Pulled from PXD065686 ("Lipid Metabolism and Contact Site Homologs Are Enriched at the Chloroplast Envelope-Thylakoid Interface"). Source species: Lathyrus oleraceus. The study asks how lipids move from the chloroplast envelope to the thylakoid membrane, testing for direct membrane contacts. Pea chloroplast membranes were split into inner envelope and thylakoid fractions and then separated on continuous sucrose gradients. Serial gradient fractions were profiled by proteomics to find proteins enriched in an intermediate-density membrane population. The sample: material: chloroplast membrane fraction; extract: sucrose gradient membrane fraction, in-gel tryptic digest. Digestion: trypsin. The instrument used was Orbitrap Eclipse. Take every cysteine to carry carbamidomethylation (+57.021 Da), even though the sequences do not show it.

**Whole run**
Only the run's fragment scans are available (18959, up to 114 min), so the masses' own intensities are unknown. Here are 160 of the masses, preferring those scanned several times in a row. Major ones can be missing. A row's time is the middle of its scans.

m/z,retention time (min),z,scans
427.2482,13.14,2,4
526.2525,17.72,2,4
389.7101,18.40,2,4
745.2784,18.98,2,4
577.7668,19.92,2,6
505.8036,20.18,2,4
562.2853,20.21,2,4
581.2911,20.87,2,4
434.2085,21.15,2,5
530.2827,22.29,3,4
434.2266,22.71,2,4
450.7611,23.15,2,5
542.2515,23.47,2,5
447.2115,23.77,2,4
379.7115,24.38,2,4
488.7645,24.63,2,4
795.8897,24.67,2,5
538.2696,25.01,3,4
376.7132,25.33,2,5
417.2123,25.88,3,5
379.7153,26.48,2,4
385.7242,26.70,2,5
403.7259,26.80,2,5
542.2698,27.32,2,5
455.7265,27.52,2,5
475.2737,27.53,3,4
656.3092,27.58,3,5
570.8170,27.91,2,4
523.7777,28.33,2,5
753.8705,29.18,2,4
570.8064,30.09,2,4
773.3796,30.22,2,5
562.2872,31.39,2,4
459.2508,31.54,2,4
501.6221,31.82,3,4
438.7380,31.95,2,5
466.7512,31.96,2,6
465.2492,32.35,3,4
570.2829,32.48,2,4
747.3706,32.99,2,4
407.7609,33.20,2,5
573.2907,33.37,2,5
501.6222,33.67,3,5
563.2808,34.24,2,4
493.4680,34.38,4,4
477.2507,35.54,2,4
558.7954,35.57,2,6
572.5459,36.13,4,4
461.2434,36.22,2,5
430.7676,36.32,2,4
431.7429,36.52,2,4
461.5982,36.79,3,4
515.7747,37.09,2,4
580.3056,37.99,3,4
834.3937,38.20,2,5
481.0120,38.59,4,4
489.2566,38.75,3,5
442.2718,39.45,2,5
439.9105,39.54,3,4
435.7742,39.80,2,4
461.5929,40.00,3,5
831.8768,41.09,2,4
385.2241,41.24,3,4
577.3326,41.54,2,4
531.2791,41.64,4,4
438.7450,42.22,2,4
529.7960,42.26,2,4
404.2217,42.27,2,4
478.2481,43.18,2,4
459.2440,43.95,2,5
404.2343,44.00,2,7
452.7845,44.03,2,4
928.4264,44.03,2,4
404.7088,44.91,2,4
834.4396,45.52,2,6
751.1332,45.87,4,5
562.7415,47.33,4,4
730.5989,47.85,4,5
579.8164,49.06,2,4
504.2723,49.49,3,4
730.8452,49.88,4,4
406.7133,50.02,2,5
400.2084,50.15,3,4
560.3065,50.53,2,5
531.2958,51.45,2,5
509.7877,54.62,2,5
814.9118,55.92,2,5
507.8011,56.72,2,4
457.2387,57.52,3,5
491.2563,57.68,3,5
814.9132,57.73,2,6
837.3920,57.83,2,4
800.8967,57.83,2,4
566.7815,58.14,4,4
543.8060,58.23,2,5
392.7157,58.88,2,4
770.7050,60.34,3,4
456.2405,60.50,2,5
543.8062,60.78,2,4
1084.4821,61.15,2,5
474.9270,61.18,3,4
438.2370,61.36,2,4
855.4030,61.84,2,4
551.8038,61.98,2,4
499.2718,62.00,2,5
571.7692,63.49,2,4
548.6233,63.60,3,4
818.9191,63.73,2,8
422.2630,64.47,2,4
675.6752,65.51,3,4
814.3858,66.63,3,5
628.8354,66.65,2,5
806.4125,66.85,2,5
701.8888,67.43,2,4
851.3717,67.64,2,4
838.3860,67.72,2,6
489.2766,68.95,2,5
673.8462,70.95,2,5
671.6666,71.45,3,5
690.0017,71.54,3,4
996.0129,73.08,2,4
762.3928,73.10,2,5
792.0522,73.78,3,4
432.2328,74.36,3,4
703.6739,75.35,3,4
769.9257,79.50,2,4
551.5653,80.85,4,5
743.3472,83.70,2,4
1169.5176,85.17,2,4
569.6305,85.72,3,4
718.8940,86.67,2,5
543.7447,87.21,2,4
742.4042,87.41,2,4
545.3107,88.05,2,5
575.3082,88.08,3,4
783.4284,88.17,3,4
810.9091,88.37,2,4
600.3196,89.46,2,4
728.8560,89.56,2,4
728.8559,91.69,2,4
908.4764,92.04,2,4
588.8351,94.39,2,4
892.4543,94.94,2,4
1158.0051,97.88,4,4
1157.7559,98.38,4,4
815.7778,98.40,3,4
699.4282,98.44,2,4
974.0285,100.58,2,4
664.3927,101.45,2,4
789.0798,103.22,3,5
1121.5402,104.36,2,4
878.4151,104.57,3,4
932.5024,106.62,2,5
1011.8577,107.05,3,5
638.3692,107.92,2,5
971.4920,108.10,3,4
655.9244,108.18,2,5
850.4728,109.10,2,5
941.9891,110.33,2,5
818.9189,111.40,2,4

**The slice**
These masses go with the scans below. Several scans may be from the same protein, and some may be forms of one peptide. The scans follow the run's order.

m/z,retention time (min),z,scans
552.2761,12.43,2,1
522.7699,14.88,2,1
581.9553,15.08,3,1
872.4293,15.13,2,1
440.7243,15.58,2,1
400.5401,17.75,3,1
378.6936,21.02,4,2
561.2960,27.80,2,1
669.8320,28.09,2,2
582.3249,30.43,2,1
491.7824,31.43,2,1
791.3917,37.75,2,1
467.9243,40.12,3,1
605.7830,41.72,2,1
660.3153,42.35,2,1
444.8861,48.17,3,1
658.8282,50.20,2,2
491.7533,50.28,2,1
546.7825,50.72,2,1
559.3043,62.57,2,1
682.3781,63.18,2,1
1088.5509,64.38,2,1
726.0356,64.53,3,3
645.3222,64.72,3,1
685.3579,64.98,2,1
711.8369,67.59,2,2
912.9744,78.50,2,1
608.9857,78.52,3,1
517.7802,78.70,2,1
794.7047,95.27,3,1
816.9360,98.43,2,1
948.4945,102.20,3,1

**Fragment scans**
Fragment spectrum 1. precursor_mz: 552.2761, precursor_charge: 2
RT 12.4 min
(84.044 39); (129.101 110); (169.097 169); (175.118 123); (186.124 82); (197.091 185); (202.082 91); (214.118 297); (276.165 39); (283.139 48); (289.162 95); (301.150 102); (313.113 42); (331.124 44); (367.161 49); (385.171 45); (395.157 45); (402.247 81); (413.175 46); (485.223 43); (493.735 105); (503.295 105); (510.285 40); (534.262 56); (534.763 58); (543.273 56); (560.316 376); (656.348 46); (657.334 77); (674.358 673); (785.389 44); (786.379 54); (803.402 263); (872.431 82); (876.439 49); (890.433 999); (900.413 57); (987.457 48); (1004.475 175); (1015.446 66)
First choice: VNSENGTINR
Probability correct: 0.99
Source protein: Glutamine synthetase leaf isozyme, chloroplastic (GS2, P08281)
Peak identities:
mz,ion
890.433,y8
674.358,y6
560.316,y5
214.118,b2
803.402,y7
197.091,b2-NH3
1004.475,y9
175.118,y1
503.295,y4
493.735,y9-H2O^2
301.150,b3
289.162,y2
202.082,int(NS)
186.124,a2
402.247,y3
657.334,y6-NH3
543.273,p-H2O^2
786.379,y7-NH3
987.457,y9-NH3
283.139,b3-H2O
656.348,y6-H2O
785.389,y7-H2O
331.124,int(NSE)
313.113,int(NSE-H2O)
84.044,Imm-E-H2O

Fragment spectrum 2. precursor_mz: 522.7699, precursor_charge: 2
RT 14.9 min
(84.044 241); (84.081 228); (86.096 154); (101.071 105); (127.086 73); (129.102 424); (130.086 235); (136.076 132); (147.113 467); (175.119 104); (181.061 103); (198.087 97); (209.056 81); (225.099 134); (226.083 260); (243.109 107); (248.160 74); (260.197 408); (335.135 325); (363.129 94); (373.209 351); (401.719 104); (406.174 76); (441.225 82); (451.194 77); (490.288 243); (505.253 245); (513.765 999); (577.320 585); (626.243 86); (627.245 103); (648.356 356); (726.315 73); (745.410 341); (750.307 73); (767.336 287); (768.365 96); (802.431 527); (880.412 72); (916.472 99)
First choice: QNGPASTEIK
Probability correct: 0.99
Source protein: Protein disulfide-isomerase (KIW84_052612, A0A9D4WP68)
Peak identities:
mz,ion
513.765,p-H2O^2
577.320,y5
802.431,y8
147.113,y1
129.102,y1-H2O
260.197,y2
648.356,y6
373.209,y7^2
745.410,y7
767.336,b8-H2O
226.083,b2-NH3
490.288,y4
84.044,Imm-E-H2O
130.086,y1-NH3
84.081,Imm-K-NH3
86.096,Imm-L/I
225.099,b2-H2O
243.109,b2
101.071,a1
401.719,y8^2
916.472,y9
451.194,b5-NH3
880.412,b9-H2O

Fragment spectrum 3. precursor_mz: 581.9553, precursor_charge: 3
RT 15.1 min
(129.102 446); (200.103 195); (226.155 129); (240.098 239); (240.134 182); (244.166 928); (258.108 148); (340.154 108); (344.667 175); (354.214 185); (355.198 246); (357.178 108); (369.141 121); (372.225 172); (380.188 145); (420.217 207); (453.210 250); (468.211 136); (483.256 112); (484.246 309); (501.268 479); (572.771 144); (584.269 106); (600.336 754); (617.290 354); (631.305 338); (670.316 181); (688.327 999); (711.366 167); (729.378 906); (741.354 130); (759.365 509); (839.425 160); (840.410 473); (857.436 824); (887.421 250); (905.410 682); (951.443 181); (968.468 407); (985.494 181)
First choice: NKDTTGAAQQEVEQPK
Probability correct: 0.99
Source protein: Protein disulfide-isomerase (KIW84_052612, A0A9D4WP68)
Peak identities:
mz,ion
688.327,b7
244.166,y2
729.378,y6
857.436,y7
600.336,y5
759.365,b8
501.268,y4
840.410,y7-NH3
129.102,y1-H2O
968.468,y8-NH3
617.290,b6
887.421,b9
355.198,y3-NH3
240.098,int(QE-H2O)
420.217,y7-H2O^2
200.103,int(AQ)
354.214,y3-H2O
670.316,b7-H2O
985.494,y8
344.667,b7^2
372.225,y3
711.366,y6-H2O
839.425,y7-H2O
258.108,int(QE)
380.188,b8^2
572.771,b11^2
741.354,b8-H2O
226.155,y2-H2O
483.256,y4-H2O
357.178,int(QEV)

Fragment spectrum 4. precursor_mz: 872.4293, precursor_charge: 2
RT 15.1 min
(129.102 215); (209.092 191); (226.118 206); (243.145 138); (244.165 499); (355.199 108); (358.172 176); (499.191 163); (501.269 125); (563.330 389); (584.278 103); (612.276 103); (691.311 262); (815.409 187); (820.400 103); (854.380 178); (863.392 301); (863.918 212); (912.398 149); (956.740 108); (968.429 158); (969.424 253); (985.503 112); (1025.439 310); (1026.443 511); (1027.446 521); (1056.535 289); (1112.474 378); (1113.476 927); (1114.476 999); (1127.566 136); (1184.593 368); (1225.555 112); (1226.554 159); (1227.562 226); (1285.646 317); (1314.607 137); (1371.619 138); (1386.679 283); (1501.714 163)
Same neutral mass as scan 3, in a different charge state and at about the same time. Shared peaks include scan 3's y2, y4 and y8.
First choice: NKDTTGAAQQEVEQPK
Probability correct: 0.99
Source protein: Protein disulfide-isomerase (KIW84_052612, A0A9D4WP68)
Peak identities:
mz,ion
244.165,y2
1184.593,y11
1285.646,y12
1056.535,y9
1386.679,y13
1227.562,b12-NH3 M+1
129.102,y1-H2O
863.918,p-NH3^2
226.118,b2-NH3
815.409,y15^2
358.172,b3
1501.714,y14
1226.554,b12-NH3
243.145,b2
1127.566,y10
501.269,y4
985.503,y8
355.199,y3-NH3
584.278,y11-NH3^2
Further peaks fit a co-eluting peptide: GGSGGGGSISGGGYGSGGGSGGR, charge 2, m/z 871.38; its peaks: y9 691.311, y10 854.380, y13 1025.439, y14 1112.474, y15 1225.555

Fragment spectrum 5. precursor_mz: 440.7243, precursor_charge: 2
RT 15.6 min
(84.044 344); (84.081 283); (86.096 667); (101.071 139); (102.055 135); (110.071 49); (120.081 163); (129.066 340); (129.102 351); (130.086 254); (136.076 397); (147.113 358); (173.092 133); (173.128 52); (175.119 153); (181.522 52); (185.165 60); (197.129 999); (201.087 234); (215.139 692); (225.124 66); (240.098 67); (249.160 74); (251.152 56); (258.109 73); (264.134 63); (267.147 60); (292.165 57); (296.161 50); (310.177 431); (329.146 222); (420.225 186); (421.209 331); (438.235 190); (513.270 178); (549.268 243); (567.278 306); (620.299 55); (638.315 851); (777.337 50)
First choice: EIAEQYK
Probability correct: 0.99
Source protein: Protein disulfide-isomerase (KIW84_052612, A0A9D4WP68)
Peak identities:
mz,ion
638.315,y5
215.139,a2
86.096,Imm-L/I
310.177,y2
136.076,Imm-Y
147.113,y1
129.102,y1-H2O
84.044,Imm-E-H2O
421.209,y3-NH3
567.278,y4
84.081,Imm-K-NH3
130.086,y1-NH3
549.268,y4-H2O
201.087,int(AE)
329.146,int(AEQ)
438.235,y3
420.225,y3-H2O
101.071,Imm-Q
102.055,a1
173.092,int(AE-CO)
258.109,int(EQ)
240.098,int(EQ-H2O)
225.124,b2-H2O
292.165,y2-H2O
620.299,y5-H2O
296.161,b3-H2O

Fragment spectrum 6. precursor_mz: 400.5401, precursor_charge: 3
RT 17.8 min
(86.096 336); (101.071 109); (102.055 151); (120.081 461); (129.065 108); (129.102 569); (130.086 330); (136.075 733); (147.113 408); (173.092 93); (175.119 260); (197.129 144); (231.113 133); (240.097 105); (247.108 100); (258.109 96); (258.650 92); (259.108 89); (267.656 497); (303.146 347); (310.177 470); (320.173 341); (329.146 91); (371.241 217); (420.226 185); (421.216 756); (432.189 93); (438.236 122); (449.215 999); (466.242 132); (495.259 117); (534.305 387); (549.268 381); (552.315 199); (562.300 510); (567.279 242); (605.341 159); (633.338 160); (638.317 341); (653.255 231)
Relative to scan 5, the neutral mass is about 319.16 Da heavier. The peaks in common include scan 5's y1, y2, y3, y4 and y5.
First choice: YREIAEQYK
Probability correct: 0.99
Source protein: Protein disulfide-isomerase (KIW84_052612, A0A9D4WP68)
Peak identities:
mz,ion
449.215,b3
421.216,a3
136.075,Imm-Y
129.102,y1-H2O
562.300,b4
310.177,y2
147.113,y1
534.305,a4
549.268,y4-H2O
303.146,b2-NH3
320.173,b2
638.317,y5
86.096,Imm-L/I
130.086,y1-NH3
567.279,y4
420.226,y3-H2O
633.338,b5
605.341,a5
102.055,Imm-E
438.236,y3
101.071,Imm-Q
240.097,int(EQ-H2O)
258.109,int(EQ)
432.189,b3-NH3
329.146,int(AEQ)

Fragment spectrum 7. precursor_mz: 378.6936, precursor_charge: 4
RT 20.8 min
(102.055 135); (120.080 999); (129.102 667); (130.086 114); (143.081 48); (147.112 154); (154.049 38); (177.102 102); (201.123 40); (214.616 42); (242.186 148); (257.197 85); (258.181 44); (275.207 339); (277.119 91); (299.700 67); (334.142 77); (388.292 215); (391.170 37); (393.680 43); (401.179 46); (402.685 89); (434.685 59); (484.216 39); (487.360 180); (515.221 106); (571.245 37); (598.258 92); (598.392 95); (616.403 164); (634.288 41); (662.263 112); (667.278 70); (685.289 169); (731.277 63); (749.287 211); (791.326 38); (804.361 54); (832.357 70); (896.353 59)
First choice: SM(+15.99)REDGGFEVIKK
Probability correct: 0.99
Source protein: Glutamine synthetase leaf isozyme, chloroplastic (GS2, P08281)
Peak identities:
mz,ion
120.080,Imm-F
129.102,y1-H2O
275.207,y2
388.292,y3
749.287,b7
487.360,y4
685.289,b7-CH4SO
616.403,y5
147.112,y1
242.186,int(IK)
102.055,Imm-E
130.086,y1-NH3
598.392,y5-H2O
277.119,int(FE)
257.197,y2-H2O
334.142,int(GFE)
832.357,b8-CH4SO
299.700,y5-H2O^2
731.277,b7-H2O
896.353,b8
401.179,int(RED)
258.181,y2-NH3
571.245,b5-CH4SO

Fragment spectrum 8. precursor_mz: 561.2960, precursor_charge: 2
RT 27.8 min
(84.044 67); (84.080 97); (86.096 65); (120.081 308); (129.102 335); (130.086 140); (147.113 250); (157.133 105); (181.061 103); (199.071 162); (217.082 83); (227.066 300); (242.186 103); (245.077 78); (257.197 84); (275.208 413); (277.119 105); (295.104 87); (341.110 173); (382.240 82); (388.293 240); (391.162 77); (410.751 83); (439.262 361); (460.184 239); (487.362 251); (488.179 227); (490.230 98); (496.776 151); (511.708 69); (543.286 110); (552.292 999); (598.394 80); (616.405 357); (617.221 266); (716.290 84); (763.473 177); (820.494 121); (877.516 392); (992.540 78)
Relative to scan 7, this peptide measures about 390.17 Da lighter. Shared peaks include that scan's y1, y2, y3, y4 and y5.
First choice: EDGGFEVIKK
Probability correct: 0.99
Source protein: Glutamine synthetase leaf isozyme, chloroplastic (GS2, P08281)
Peak identities:
mz,ion
552.292,p-H2O^2
275.208,y2
877.516,y8
439.262,y8^2
616.405,y5
129.102,y1-H2O
120.081,Imm-F
227.066,b2-H2O
617.221,b6-H2O
487.362,y4
147.113,y1
388.293,y3
488.179,b5-H2O
763.473,y6
341.110,b4-H2O
496.776,y9^2
130.086,y1-NH3
820.494,y7
277.119,int(FE)
242.186,int(IK)
84.080,Imm-K-NH3
257.197,y2-H2O
716.290,b7-H2O
217.082,a2
410.751,y7^2
382.240,y6^2
598.394,y5-H2O
992.540,y9
245.077,b2
391.162,int(GGFE)
84.044,Imm-E-H2O
86.096,Imm-L/I

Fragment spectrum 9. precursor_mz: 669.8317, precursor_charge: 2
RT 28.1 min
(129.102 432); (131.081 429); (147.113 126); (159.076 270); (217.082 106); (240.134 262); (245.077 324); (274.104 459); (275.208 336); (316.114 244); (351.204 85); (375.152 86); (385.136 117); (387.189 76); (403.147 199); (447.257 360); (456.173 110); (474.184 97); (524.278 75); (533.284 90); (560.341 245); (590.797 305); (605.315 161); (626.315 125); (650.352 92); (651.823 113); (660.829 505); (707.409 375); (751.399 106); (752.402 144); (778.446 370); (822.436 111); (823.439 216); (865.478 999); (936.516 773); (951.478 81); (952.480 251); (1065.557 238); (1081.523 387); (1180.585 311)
First choice: SADEASAFIGDKK
Probability correct: 0.99
Source protein: Protein disulfide-isomerase (KIW84_052612, A0A9D4WP68)
Peak identities:
mz,ion
865.478,y8
936.516,y9
660.829,p-H2O^2
274.104,b3
129.102,y1-H2O
131.081,a2
707.409,y6
778.446,y7
447.257,y4
275.208,y2
245.077,int(DE)
1180.585,y11
590.797,y11^2
159.076,b2
560.341,y5
316.114,int(ADE)
1065.557,y10
403.147,b4
147.113,y1
626.315,y12^2
385.136,b4-H2O
456.173,b5-H2O
217.082,int(DE-CO)
474.184,b5
533.284,y10^2
375.152,a4
524.278,y10-H2O^2

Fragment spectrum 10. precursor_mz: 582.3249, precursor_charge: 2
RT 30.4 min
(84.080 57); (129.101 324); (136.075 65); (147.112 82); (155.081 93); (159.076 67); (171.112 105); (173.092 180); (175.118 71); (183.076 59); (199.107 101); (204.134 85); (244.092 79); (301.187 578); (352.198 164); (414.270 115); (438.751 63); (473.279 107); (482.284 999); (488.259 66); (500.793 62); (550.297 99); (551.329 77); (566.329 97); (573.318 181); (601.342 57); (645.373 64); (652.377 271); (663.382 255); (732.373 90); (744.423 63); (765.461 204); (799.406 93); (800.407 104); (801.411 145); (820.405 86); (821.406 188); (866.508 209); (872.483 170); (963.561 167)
First choice: EAPTITHLPGK
Probability correct: 0.99
Source protein: Uncharacterized protein (KIW84_054683, A0A9D4WWG7)
Peak identities:
mz,ion
482.284,y9^2
301.187,y3
129.101,y1-H2O
652.377,y6
663.382,int(PTITHL)
866.508,y8
765.461,y7
573.318,p-H2O^2
173.092,a2
963.561,y9
352.198,int(ITH)
414.270,y4
473.279,y9-H2O^2
171.112,int(PT-CO)
199.107,int(PT)
550.297,int(PTITH)
155.081,int(PG)
732.373,b7-H2O
204.134,y2
147.112,y1
551.329,y5
183.076,b2-H2O
84.080,Imm-K-NH3

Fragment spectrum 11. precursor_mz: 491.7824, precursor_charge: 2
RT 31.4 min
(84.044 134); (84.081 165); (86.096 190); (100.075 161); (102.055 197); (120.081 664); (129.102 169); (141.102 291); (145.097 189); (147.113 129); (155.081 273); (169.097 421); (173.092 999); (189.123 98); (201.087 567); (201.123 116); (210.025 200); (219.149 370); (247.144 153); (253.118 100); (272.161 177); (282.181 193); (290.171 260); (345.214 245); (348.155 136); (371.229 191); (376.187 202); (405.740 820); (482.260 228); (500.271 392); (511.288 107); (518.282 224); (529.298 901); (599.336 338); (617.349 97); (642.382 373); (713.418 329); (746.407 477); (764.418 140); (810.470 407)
First choice: ATPALPSPTK
Probability correct: 0.99
Source protein: Biotin carboxyl carrier protein of acetyl-CoA carboxylase (KIW84_011725, A0A9D5BFR9)
Peak identities:
mz,ion
173.092,b2
529.298,y5
405.740,y8^2
169.097,int(PA)
810.470,y8
642.382,y6
713.418,y7
141.102,int(PA-CO)
155.081,b2-H2O
345.214,y3
282.181,int(PAL)
86.096,Imm-L/I
145.097,a2
129.102,y1-H2O
84.081,Imm-K-NH3
147.113,y1
511.288,y5-H2O

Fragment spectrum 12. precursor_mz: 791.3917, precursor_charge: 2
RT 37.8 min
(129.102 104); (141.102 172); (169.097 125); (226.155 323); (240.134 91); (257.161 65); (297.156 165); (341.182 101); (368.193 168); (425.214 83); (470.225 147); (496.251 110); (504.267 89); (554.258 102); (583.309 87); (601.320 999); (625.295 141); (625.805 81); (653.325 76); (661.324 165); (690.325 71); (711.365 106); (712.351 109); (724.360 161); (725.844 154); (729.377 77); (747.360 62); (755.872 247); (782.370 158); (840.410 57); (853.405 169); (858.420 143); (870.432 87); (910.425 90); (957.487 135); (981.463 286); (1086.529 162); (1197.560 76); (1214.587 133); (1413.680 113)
First choice: APAQQEVEQPKDEL
Probability correct: 0.99
Source protein: Protein disulfide-isomerase (KIW84_052612, A0A9D4WP68)
Peak identities:
mz,ion
601.320,y5
226.155,int(PK)
981.463,b9
755.872,y13^2
141.102,a2
853.405,b8
368.193,b4
661.324,b12^2
297.156,int(PAQ)
1086.529,y9
724.360,b7
725.844,b13^2
470.225,int(PKDE)
858.420,y7
625.295,b6
957.487,y8
1214.587,y10
169.097,b2
1413.680,y12
496.251,b5
712.351,y6-NH3
711.365,y6-H2O
554.258,int(PAQQE)
341.182,int(PKD)
240.134,b3
504.267,y4
583.309,y5-H2O
425.214,int(PAQQ)
729.377,y6
653.325,int(PAQQEV)
1197.560,y10-NH3
747.360,y13-NH3^2
840.410,y7-H2O

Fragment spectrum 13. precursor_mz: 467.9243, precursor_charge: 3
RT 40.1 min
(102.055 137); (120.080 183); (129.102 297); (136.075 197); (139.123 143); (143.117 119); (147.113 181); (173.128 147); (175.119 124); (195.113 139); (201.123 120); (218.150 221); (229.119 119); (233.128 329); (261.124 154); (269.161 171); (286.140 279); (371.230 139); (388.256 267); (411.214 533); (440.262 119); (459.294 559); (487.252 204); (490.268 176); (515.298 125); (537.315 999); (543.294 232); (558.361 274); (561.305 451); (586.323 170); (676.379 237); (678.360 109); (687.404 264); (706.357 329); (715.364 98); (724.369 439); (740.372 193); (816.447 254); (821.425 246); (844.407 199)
First choice: AKGETVEEVAGLAK
Probability correct: 0.99
Source protein: anthranilate phosphoribosyltransferase (KIW84_053385, A0A9D4WSN1)
Peak identities:
mz,ion
459.294,y5
129.102,y1-H2O
558.361,y6
388.256,y4
687.404,y7
816.447,y8
218.150,y2
487.252,b5
844.407,b8
120.080,b3-H2O^2
147.113,y1
586.323,b6
371.230,y4-NH3
102.055,Imm-E
201.123,y2-NH3
715.364,b7

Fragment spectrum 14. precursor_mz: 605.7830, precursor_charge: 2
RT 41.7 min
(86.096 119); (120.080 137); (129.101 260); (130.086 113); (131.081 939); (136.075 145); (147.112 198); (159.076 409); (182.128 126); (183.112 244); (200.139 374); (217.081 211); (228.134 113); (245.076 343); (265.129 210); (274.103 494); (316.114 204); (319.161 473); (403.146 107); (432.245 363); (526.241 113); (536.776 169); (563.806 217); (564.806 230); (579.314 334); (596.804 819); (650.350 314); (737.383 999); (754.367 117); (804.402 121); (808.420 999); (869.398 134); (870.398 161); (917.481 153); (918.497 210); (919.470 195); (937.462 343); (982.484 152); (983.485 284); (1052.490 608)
Compared with scan 9, the neutral mass is about 128.10 Da lighter. Shared peaks include that scan's b2, b3, b4 and y1. Moved by the same mass: that scan's y4 to 319.161 (y3 here), y5 to 432.245 (y4 here), y6 to 579.314 (y5 here), y7 to 650.350 (y6 here), y8 to 737.383 (y7 here).
First choice: SADEASAFIGDK
Probability correct: 0.99
Source protein: Protein disulfide-isomerase (KIW84_052612, A0A9D4WP68)
Peak identities:
mz,ion
737.383,y7
808.420,y8
131.081,a2
1052.490,y10
274.103,b3
319.161,y3
159.076,b2
432.245,y4
245.076,int(DE)
937.462,y9
579.314,y5
650.350,y6
129.101,y1-H2O
217.081,int(DE-CO)
316.114,int(ADE)
147.112,y1
120.080,Imm-F
86.096,Imm-L/I
130.086,y1-NH3
403.146,b4

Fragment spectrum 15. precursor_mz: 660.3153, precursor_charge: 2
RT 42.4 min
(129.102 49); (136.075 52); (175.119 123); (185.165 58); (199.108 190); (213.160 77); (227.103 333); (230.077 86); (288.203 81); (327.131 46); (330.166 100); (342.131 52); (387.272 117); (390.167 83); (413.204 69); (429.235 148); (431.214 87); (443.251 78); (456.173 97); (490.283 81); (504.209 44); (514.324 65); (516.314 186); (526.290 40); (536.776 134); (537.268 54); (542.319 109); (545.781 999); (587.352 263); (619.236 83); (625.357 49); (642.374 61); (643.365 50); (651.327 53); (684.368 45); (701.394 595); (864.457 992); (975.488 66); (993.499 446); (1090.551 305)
First choice: GGDPEYNAEVLR
Probability correct: 0.99
Source protein: anthranilate phosphoribosyltransferase (KIW84_053385, A0A9D4WSN1)
Peak identities:
mz,ion
545.781,y9^2
864.457,y7
701.394,y6
993.499,y8
227.103,int(PE)
1090.551,y9
587.352,y5
199.108,int(PE-CO)
516.314,y4
536.776,y9-H2O^2
175.119,y1
387.272,y3
456.173,b5
230.077,b3
390.167,int(PEY)
619.236,b6
288.203,y2
213.160,int(VL)
975.488,y8-H2O
185.165,int(VL-CO)
537.268,y9-NH3^2
136.075,Imm-Y
342.131,int(DPE)
327.131,b4
684.368,y6-NH3
504.209,int(PEYN)

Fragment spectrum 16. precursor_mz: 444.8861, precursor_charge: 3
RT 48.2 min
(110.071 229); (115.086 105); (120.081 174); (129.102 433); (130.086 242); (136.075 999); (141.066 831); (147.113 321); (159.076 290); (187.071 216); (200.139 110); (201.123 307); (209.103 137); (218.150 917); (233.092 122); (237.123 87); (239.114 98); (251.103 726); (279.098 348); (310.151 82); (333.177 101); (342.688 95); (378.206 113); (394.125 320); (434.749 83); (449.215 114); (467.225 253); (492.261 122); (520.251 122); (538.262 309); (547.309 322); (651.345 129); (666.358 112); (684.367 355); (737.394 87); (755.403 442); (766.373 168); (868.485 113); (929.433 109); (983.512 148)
First choice: ADYDIAHTLDAK
Probability correct: 0.99
Source protein: Protein disulfide-isomerase (KIW84_052612, A0A9D4WP68)
Peak identities:
mz,ion
136.075,Imm-Y
218.150,y2
251.103,int(DY-CO)
755.403,y7
129.102,y1-H2O
684.367,y6
279.098,int(DY)
547.309,y5
147.113,y1
394.125,int(DYD)
201.123,y2-NH3
159.076,a2
467.225,int(HTLD)
130.086,y1-NH3
110.071,Imm-H
187.071,b2
983.512,y9
209.103,int(AH)
492.261,y9^2
868.485,y8
378.206,y7^2
666.358,y6-H2O
200.139,y2-H2O
333.177,y3
239.114,int(HT)
342.688,y6^2
737.394,y7-H2O
434.749,y8^2
310.151,int(AHT)

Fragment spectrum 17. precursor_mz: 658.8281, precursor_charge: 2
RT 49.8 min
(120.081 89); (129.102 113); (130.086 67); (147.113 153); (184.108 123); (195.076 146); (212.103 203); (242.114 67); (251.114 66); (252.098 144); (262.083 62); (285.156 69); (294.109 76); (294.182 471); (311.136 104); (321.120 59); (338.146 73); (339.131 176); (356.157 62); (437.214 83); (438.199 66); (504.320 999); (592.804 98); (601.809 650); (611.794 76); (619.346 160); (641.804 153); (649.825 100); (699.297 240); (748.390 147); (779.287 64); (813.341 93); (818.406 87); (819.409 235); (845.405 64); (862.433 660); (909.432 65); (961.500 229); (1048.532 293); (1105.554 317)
First choice: not identified

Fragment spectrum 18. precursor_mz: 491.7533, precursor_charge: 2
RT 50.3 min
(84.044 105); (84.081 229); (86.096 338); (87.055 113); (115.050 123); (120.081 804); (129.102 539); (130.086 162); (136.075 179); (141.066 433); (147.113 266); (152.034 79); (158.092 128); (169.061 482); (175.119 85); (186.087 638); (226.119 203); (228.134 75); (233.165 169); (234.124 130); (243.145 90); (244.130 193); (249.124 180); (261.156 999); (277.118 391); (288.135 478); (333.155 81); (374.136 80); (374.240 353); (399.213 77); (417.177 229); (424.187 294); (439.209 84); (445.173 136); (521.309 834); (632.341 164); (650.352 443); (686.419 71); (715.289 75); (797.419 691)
First choice: ANFEFINK
Probability correct: 0.99
Source protein: Xylose isomerase (KIW84_040385, A0A9D4XA28)
Peak identities:
mz,ion
261.156,y2
521.309,y4
120.081,Imm-F
797.419,y6
186.087,b2
129.102,y1-H2O
169.061,b2-NH3
650.352,y5
277.118,int(FE)
374.240,y3
86.096,Imm-L/I
424.187,int(FEF)
147.113,y1
84.081,Imm-K-NH3
244.130,y2-NH3
249.124,int(FE-CO)
632.341,y5-H2O
130.086,y1-NH3
445.173,b4-NH3
158.092,a2
87.055,Imm-N
84.044,Imm-E-H2O
243.145,y2-H2O
333.155,b3
399.213,y6^2
228.134,int(IN)

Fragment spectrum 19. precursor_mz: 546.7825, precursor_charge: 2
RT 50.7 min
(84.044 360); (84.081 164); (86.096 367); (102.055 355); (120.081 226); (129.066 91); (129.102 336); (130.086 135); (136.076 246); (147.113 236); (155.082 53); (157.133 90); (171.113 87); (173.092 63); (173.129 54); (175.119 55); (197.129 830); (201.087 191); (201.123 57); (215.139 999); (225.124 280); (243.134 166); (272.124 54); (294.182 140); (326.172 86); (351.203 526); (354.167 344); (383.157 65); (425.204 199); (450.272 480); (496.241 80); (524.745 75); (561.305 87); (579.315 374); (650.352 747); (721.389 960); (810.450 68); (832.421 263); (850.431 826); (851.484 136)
First choice: ELEAAEVGFK
Probability correct: 0.99
Source protein: Protein ACTIVITY OF BC1 COMPLEX KINASE 8 (KIW84_071400, A0A9D4VIQ1)
Peak identities:
mz,ion
215.139,a2
721.389,y7
850.431,y8
650.352,y6
351.203,y3
450.272,y4
579.315,y5
86.096,Imm-L/I
84.044,Imm-E-H2O
102.055,a1
354.167,b3-H2O
129.102,y1-H2O
225.124,b2-H2O
832.421,y8-H2O
147.113,y1
120.081,Imm-F
425.204,b4-H2O
201.087,int(EA)
243.134,b2
84.081,Imm-K-NH3
294.182,y2
130.086,y1-NH3
561.305,y5-H2O
496.241,b5-H2O
173.092,int(EA-CO)
272.124,int(EAA)

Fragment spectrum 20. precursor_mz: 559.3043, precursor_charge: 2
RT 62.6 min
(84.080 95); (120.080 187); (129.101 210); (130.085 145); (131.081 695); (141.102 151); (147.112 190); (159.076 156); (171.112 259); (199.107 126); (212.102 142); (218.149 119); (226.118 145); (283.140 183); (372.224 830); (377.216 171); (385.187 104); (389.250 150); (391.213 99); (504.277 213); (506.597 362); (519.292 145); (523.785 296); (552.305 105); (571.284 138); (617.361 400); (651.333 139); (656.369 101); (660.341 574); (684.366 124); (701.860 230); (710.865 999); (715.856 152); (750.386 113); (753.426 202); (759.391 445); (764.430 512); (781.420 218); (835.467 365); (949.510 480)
First choice: APNAFIDTLR
Probability correct: 0.99
Source protein: CBS domain-containing protein cbscbspb3 (KIW84_051893, A0A9D4WL89)
Peak identities:
mz,ion
372.224,y3-NH3
764.430,y6
949.510,y8
617.361,y5
835.467,y7
523.785,y9^2
504.277,y4
120.080,Imm-F
283.140,b3
141.102,a2
389.250,y3

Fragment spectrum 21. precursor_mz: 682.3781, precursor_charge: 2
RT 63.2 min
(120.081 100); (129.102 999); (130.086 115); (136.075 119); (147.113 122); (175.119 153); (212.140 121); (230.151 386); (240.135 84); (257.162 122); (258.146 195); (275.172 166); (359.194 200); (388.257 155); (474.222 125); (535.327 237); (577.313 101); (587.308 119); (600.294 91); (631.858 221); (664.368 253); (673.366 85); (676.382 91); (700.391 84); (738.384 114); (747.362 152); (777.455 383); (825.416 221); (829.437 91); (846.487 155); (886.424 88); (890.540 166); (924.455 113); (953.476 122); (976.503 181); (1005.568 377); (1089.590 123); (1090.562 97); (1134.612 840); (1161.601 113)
First choice: TKEDIIEFIQK
Probability correct: 0.99
Source protein: Protein disulfide-isomerase (KIW84_052612, A0A9D4WP68)
Peak identities:
mz,ion
129.102,y1-H2O
1134.612,y9
230.151,b2
777.455,y6
1005.568,y8
664.368,y5
535.327,y4
631.858,y10^2
359.194,b3
258.146,y2-NH3
976.503,b8
275.172,y2
890.540,y7
388.257,y3
474.222,b4
1089.590,b9
147.113,y1
257.162,y2-H2O
212.140,b2-H2O
587.308,b5
130.086,y1-NH3
120.081,Imm-F
829.437,b7
700.391,b6

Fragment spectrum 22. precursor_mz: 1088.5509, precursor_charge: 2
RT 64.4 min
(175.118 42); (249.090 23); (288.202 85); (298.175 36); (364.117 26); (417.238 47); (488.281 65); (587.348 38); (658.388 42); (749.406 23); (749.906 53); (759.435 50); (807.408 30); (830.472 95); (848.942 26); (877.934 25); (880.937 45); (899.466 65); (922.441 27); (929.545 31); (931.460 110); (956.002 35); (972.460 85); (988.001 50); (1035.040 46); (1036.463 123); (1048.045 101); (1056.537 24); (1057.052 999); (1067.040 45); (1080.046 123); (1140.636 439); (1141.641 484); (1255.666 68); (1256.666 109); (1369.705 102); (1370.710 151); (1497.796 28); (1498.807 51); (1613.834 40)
First choice: TTITM(+15.99)DKNDPNVATAVAELR
Probability correct: 0.99
Source protein: Photosystem II repair protein PSB27-H1, chloroplastic (KIW84_070972, A0A9D4VHL1)
Peak identities:
mz,ion
1141.641,y11 M+1
1140.636,y11
1370.710,y13 M+1
1036.463,b9
1080.046,p-NH3^2
1369.705,y13
830.472,y8
972.460,b9-CH4SO
288.202,y2
1255.666,y12
488.281,y4
759.435,y7
417.238,b4
658.388,y6
175.118,y1
587.348,y5
298.175,b3-H2O
929.545,y9
1497.796,y14
922.441,y17-NH3^2
364.117,int(TM(+15.99)D)
749.406,y14^2

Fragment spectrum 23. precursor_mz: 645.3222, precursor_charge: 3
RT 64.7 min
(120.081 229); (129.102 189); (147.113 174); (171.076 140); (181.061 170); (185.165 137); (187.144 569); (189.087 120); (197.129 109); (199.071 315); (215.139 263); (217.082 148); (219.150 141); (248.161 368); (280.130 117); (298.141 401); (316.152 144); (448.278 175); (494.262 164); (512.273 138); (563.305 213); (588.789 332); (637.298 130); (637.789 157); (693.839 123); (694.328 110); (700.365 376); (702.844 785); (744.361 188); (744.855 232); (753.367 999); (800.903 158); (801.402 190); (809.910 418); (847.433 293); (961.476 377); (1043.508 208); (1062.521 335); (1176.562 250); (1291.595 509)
First choice: ESVLTLDNTNFHDTVTK
Probability correct: 0.99
Source protein: Protein disulfide-isomerase (KIW84_052612, A0A9D4WP68)
Peak identities:
mz,ion
753.367,y13^2
702.844,y12^2
187.144,int(LT-CO)
1291.595,y11
809.910,y14^2
298.141,b3-H2O
961.476,y8
700.365,y6
248.161,y2
1062.521,y9
588.789,y10^2
199.071,b2-H2O
847.433,y7
215.139,int(LT)
1176.562,y10
744.855,y13-NH3^2
120.081,Imm-F
563.305,y5
801.402,y14-NH3^2
129.102,y1-H2O
744.361,y13-H2O^2
448.278,y4
147.113,y1
800.903,y14-H2O^2
637.789,y11-NH3^2
217.082,b2
316.152,b3
512.273,b5-H2O
637.298,y11-H2O^2
693.839,y12-H2O^2
189.087,a2
694.328,y12-NH3^2
197.129,int(LT-H2O)

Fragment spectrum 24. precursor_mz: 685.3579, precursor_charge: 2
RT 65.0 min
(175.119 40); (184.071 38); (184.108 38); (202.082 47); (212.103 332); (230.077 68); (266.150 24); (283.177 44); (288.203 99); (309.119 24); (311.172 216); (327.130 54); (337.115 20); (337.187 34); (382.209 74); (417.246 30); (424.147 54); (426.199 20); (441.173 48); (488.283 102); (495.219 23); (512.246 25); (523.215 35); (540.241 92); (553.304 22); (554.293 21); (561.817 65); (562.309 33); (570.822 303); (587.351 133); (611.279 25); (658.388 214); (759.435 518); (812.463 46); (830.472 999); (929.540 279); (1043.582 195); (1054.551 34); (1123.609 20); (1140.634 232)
Relative to scan 22, this peptide measures about 806.39 Da lighter. The peaks in common include that scan's y2, y4, y5, y6, y7, y8, y9 and y11. Shifted by that mass: that scan's b9 to 230.077 (b2 here).
First choice: NDPNVATAVAELR
Probability correct: 0.99
Source protein: Photosystem II repair protein PSB27-H1, chloroplastic (KIW84_070972, A0A9D4VHL1)
Peak identities:
mz,ion
830.472,y8
759.435,y7
212.103,int(PN)
570.822,y11^2
929.540,y9
1140.634,y11
311.172,int(PNV)
658.388,y6
1043.582,y10
587.351,y5
488.283,y4
288.203,y2
540.241,b5
382.209,int(PNVA)
230.077,b2
561.817,y11-H2O^2
327.130,b3
424.147,b4-NH3
441.173,b4
202.082,a2
812.463,y8-H2O
175.119,y1
184.108,int(PN-CO)
523.215,b5-NH3
562.309,y11-NH3^2
417.246,y3
512.246,a5
611.279,b6
309.119,b3-H2O
554.293,int(PNVATA)
426.199,int(DPNV)
1123.609,y11-NH3

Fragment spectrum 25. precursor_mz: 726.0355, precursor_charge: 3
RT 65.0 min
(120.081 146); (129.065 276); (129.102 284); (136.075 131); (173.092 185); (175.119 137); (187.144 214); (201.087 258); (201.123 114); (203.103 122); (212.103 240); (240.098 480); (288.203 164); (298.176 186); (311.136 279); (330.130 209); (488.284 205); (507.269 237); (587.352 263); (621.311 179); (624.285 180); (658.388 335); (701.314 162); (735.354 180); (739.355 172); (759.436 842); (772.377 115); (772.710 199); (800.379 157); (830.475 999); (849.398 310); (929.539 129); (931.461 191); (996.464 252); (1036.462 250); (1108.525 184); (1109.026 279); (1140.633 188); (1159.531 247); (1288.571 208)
The same neutral mass as scan 22, at another charge. Shared peaks include that scan's y2, y4, y5, y6, y7, y8, y9 and y11.
First choice: TTITM(+15.99)DKNDPNVATAVAELR
Probability correct: 0.99
Source protein: Photosystem II repair protein PSB27-H1, chloroplastic (KIW84_070972, A0A9D4VHL1)
Peak identities:
mz,ion
830.475,y8
759.436,y7
658.388,y6
587.352,y5
201.087,int(AE)
1036.462,b9
212.103,int(PN)
488.284,y4
1140.633,y11
298.176,b3-H2O
173.092,int(AT)
624.285,b11^2
288.203,y2
175.119,y1
929.539,y9
203.103,b2

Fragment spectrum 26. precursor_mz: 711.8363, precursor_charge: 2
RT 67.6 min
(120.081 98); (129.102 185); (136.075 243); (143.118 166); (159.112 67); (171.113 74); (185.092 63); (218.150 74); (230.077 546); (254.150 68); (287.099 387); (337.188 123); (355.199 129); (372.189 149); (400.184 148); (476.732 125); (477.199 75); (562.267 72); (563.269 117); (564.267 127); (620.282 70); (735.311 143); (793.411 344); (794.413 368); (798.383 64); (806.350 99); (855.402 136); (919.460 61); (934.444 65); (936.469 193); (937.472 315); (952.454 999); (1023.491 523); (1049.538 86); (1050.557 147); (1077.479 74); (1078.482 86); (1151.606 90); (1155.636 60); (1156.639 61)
First choice: NDGIAPGGFNFDAK
Probability correct: 0.99
Source protein: Xylose isomerase (KIW84_040385, A0A9D4XA28)
Peak identities:
mz,ion
952.454,y9
230.077,b2
1023.491,y10
287.099,b3
129.102,y1-H2O
143.118,int(GI-CO)
372.189,a4
400.184,b4
855.402,y8
476.732,y9^2
120.081,Imm-F
218.150,y2
171.113,int(GI)
620.282,int(PGGFNF)
934.444,y9-H2O
798.383,y7

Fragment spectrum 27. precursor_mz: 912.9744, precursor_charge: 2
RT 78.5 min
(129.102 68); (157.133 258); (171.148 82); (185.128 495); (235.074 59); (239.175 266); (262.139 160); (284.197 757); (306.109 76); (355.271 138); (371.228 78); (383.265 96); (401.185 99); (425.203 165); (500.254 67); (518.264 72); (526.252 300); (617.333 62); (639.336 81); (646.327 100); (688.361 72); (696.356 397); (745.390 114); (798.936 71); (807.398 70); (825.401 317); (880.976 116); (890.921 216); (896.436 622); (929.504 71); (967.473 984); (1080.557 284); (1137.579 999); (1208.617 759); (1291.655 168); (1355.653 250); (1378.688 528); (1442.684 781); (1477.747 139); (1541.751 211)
First choice: LAVVSM(+15.99)AGLAAEGLTYDK
Probability correct: 0.99
Source protein: Uncharacterized protein (KIW84_071393, A0A9D4VKF0)
Peak identities:
mz,ion
1137.579,y11
967.473,y9
1442.684,y14
1208.617,y12
284.197,b3
896.436,y8
1378.688,y14-CH4SO
185.128,b2
696.356,y6
825.401,y7
526.252,y4
1080.557,y10
157.133,a2
1355.653,y13
1541.751,y15
1291.655,y13-CH4SO
425.203,y3
262.139,y2
1477.747,y15-CH4SO
355.271,a4
880.976,p-CH4SO^2
745.390,b8
383.265,b4
639.336,y5
306.109,int(SM(+15.99)A)
929.504,b10
129.102,y1-H2O
617.333,b6
235.074,int(SM(+15.99))

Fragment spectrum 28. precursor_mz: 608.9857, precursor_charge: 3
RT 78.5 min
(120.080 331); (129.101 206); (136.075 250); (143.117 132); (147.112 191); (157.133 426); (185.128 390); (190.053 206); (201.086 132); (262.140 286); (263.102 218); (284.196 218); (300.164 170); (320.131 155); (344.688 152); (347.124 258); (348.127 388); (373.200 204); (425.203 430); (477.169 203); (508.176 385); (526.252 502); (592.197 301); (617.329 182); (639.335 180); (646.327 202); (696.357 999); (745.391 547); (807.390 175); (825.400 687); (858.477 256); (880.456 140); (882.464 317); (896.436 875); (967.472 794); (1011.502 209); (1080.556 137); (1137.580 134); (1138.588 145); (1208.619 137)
Same neutral mass as scan 27, in a different charge state and at about the same time. Shared peaks include scan 27's y5, y6, y7, y8, y9, y10, y11 and y12.
First choice: LAVVSM(+15.99)AGLAAEGLTYDK
Probability correct: 0.99
Source protein: Uncharacterized protein (KIW84_071393, A0A9D4VKF0)
Peak identities:
mz,ion
696.357,y6
896.436,y8
967.472,y9
825.400,y7
745.391,b8
526.252,y4
425.203,y3
157.133,a2
185.128,b2
262.140,y2
858.477,b9
136.075,Imm-Y
284.196,b3
129.101,y1-H2O
147.112,y1
617.329,b6
639.335,y5
807.390,y7-H2O
1138.588,y11 M+1
1208.619,y12
1080.556,y10
1137.580,y11
201.086,int(AE)

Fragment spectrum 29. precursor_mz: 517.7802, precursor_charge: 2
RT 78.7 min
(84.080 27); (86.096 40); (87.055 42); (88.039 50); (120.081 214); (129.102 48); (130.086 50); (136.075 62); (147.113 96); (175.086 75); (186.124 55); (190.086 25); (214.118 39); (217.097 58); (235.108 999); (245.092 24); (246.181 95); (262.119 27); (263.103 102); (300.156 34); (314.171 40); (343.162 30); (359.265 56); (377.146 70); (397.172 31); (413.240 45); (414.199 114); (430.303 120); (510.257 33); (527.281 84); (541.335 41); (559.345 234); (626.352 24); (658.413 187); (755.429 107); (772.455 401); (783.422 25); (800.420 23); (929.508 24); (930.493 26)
First choice: DFNVEALVK
Probability correct: 0.99
Source protein: Protein disulfide-isomerase (KIW84_052612, A0A9D4WP68)
Peak identities:
mz,ion
235.108,a2
772.455,y7
559.345,y5
120.081,Imm-F
658.413,y6
430.303,y4
414.199,int(NVEA)
755.429,y7-NH3
263.103,b2
147.113,y1
246.181,y2
377.146,b3
359.265,y3
186.124,int(NV-CO)
88.039,a1
130.086,y1-NH3
129.102,y1-H2O
413.240,int(VEAL)
87.055,Imm-N
541.335,y5-H2O
314.171,int(EAL)
86.096,Imm-L/I
214.118,int(NV)
300.156,int(VEA)
343.162,int(NVE)
84.080,Imm-K-NH3
262.119,int(FN)
245.092,b2-H2O

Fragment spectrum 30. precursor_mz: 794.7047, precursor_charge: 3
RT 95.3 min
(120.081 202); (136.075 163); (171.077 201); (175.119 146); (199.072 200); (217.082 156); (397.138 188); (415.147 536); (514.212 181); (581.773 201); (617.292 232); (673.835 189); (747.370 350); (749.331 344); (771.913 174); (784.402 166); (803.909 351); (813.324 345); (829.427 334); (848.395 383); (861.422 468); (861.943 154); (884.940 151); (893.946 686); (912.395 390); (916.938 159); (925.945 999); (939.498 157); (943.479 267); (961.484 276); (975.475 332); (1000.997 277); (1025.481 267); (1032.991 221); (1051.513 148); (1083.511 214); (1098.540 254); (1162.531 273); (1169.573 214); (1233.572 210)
First choice: ESTDVEDLFIAHIVGM(+15.99)DTM(+15.99)AR
Probability correct: 0.99
Source protein: Xylose isomerase (KIW84_040385, A0A9D4XA28)
Peak identities:
mz,ion
925.945,y16^2
893.946,y16-CH4SO^2
415.147,b4-H2O
861.422,y15^2
912.395,y8
848.395,y8-CH4SO
803.909,y14^2
747.370,y13^2
813.324,y7
749.331,y7-CH4SO
829.427,y15-CH4SO^2
975.475,y17^2
1000.997,y18-CH4SO^2
961.484,y9-CH4SO
1162.531,y10
943.479,y17-CH4SO^2
1025.481,y9
1098.540,y10-CH4SO
617.292,y11^2
1032.991,y18^2
1083.511,y19^2
1169.573,y11-CH4SO
1233.572,y11
120.081,Imm-F
581.773,y10^2
199.072,b2-H2O
673.835,y12^2
514.212,b5-H2O
771.913,y14-CH4SO^2
916.938,y16-H2O^2
217.082,b2
1051.513,y19-CH4SO^2
175.119,y1

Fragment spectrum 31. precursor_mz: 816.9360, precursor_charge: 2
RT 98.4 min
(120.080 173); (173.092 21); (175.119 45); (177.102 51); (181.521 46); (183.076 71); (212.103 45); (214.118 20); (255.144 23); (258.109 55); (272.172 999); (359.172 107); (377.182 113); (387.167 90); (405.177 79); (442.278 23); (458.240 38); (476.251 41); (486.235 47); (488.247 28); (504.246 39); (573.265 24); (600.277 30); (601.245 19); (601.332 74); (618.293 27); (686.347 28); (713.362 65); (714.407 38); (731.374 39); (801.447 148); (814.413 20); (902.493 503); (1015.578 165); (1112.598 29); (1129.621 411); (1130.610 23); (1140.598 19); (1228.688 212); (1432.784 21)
First choice: no reliable match

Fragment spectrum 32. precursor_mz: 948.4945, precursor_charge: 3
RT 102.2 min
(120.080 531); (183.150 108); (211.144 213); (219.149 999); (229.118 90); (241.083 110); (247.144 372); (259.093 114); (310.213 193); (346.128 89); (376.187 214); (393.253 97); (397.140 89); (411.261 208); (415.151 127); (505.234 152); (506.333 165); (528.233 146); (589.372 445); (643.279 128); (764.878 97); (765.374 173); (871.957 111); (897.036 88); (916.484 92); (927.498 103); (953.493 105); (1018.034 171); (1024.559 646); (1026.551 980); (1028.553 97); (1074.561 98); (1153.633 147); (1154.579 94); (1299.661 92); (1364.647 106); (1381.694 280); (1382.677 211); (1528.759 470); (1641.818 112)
First choice: FVEESSIPLVTIFNNEPSNHPFVVK
Probability correct: 0.99
Source protein: Protein disulfide-isomerase (KIW84_052612, A0A9D4WP68)
Peak identities:
mz,ion
219.149,a2
1026.551,y18^2
1024.559,y9
120.080,Imm-F
1528.759,y13
589.372,y5
247.144,b2
1381.694,y12
376.187,b3
211.144,int(IP)
411.261,int(SIPL)
310.213,int(PLV)
765.374,y13^2 M+1
1018.034,y18-NH3^2
505.234,b4
259.093,int(EE)
1641.818,y14
871.957,y15^2
241.083,int(EE-H2O)
183.150,int(IP-CO)
1364.647,y12-NH3
927.498,y8
1074.561,y19-NH3^2
764.878,y13^2
1299.661,b23^2
229.118,int(VE)
346.128,int(EES)

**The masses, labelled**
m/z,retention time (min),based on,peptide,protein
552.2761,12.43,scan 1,VNSENGTINR,GS2
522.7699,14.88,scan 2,QNGPASTEIK,Protein disulfide-isomerase (A0A9D4WP68)
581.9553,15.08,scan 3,NKDTTGAAQQEVEQPK,Protein disulfide-isomerase (A0A9D4WP68)
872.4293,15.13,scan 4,NKDTTGAAQQEVEQPK,Protein disulfide-isomerase (A0A9D4WP68)
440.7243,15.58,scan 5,EIAEQYK,Protein disulfide-isomerase (A0A9D4WP68)
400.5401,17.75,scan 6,YREIAEQYK,Protein disulfide-isomerase (A0A9D4WP68)
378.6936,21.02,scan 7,SM(+15.99)REDGGFEVIKK,GS2
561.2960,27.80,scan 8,EDGGFEVIKK,GS2
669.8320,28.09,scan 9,SADEASAFIGDKK,Protein disulfide-isomerase (A0A9D4WP68)
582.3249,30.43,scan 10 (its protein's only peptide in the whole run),EAPTITHLPGK,Uncharacterized protein (A0A9D4WWG7) (rests on one peptide)
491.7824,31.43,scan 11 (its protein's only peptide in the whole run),ATPALPSPTK,Biotin carboxyl carrier protein of acetyl-CoA carboxylase (A0A9D5BFR9) (rests on one peptide)
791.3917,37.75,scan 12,APAQQEVEQPKDEL,Protein disulfide-isomerase (A0A9D4WP68)
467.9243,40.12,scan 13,AKGETVEEVAGLAK,anthranilate phosphoribosyltransferase (A0A9D4WSN1)
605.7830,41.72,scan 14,SADEASAFIGDK,Protein disulfide-isomerase (A0A9D4WP68)
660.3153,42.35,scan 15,GGDPEYNAEVLR,anthranilate phosphoribosyltransferase (A0A9D4WSN1)
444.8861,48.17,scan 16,ADYDIAHTLDAK,Protein disulfide-isomerase (A0A9D4WP68)
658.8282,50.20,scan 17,not assigned,-
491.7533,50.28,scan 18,ANFEFINK,Xylose isomerase (A0A9D4XA28)
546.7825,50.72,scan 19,ELEAAEVGFK,Protein ACTIVITY OF BC1 COMPLEX KINASE 8 (A0A9D4VIQ1)
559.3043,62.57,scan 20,APNAFIDTLR,CBS domain-containing protein cbscbspb3 (A0A9D4WL89)
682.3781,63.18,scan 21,TKEDIIEFIQK,Protein disulfide-isomerase (A0A9D4WP68)
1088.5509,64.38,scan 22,TTITM(+15.99)DKNDPNVATAVAELR,"Photosystem II repair protein PSB27-H1, chloroplastic (A0A9D4VHL1)"
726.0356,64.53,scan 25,TTITM(+15.99)DKNDPNVATAVAELR,"Photosystem II repair protein PSB27-H1, chloroplastic (A0A9D4VHL1)"
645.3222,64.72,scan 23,ESVLTLDNTNFHDTVTK,Protein disulfide-isomerase (A0A9D4WP68)
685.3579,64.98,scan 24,NDPNVATAVAELR,"Photosystem II repair protein PSB27-H1, chloroplastic (A0A9D4VHL1)"
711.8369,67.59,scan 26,NDGIAPGGFNFDAK,Xylose isomerase (A0A9D4XA28)
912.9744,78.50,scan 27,LAVVSM(+15.99)AGLAAEGLTYDK,Uncharacterized protein (A0A9D4VKF0)
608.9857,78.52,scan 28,LAVVSM(+15.99)AGLAAEGLTYDK,Uncharacterized protein (A0A9D4VKF0)
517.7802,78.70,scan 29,DFNVEALVK,Protein disulfide-isomerase (A0A9D4WP68)
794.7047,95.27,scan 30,ESTDVEDLFIAHIVGM(+15.99)DTM(+15.99)AR,Xylose isomerase (A0A9D4XA28)
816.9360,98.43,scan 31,not assigned,-
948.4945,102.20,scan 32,FVEESSIPLVTIFNNEPSNHPFVVK,Protein disulfide-isomerase (A0A9D4WP68)

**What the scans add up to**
- Scans 1, 7 and 8: 3 peptides of Glutamine synthetase leaf isozyme, chloroplastic (GS2, P08281). These scans cover residues 52-61 and 314-326 of its 430 residues.
- Scans 2, 3, 4, 5, 6, 9, 12, 14, 16, 21, 23, 29 and 32: 12 peptides of Protein disulfide-isomerase (KIW84_052612, A0A9D4WP68). These scans cover residues 31-47, 140-162, 189-200, 229-262, 289-297 and 470-510 of its 510 residues.
- Scans 13 and 15: 2 peptides of anthranilate phosphoribosyltransferase (KIW84_053385, A0A9D4WSN1). These scans cover residues 106-119 and 323-334 of its 399 residues.
- Scans 18, 26 and 30: 3 peptides of Xylose isomerase (KIW84_040385, A0A9D4XA28). These scans cover residues 128-135, 371-384 and 388-408 of its 479 residues.
- Scans 22, 24 and 25: 2 peptides of Photosystem II repair protein PSB27-H1, chloroplastic (KIW84_070972, A0A9D4VHL1). These scans cover residues 83-102 of its 170 residues.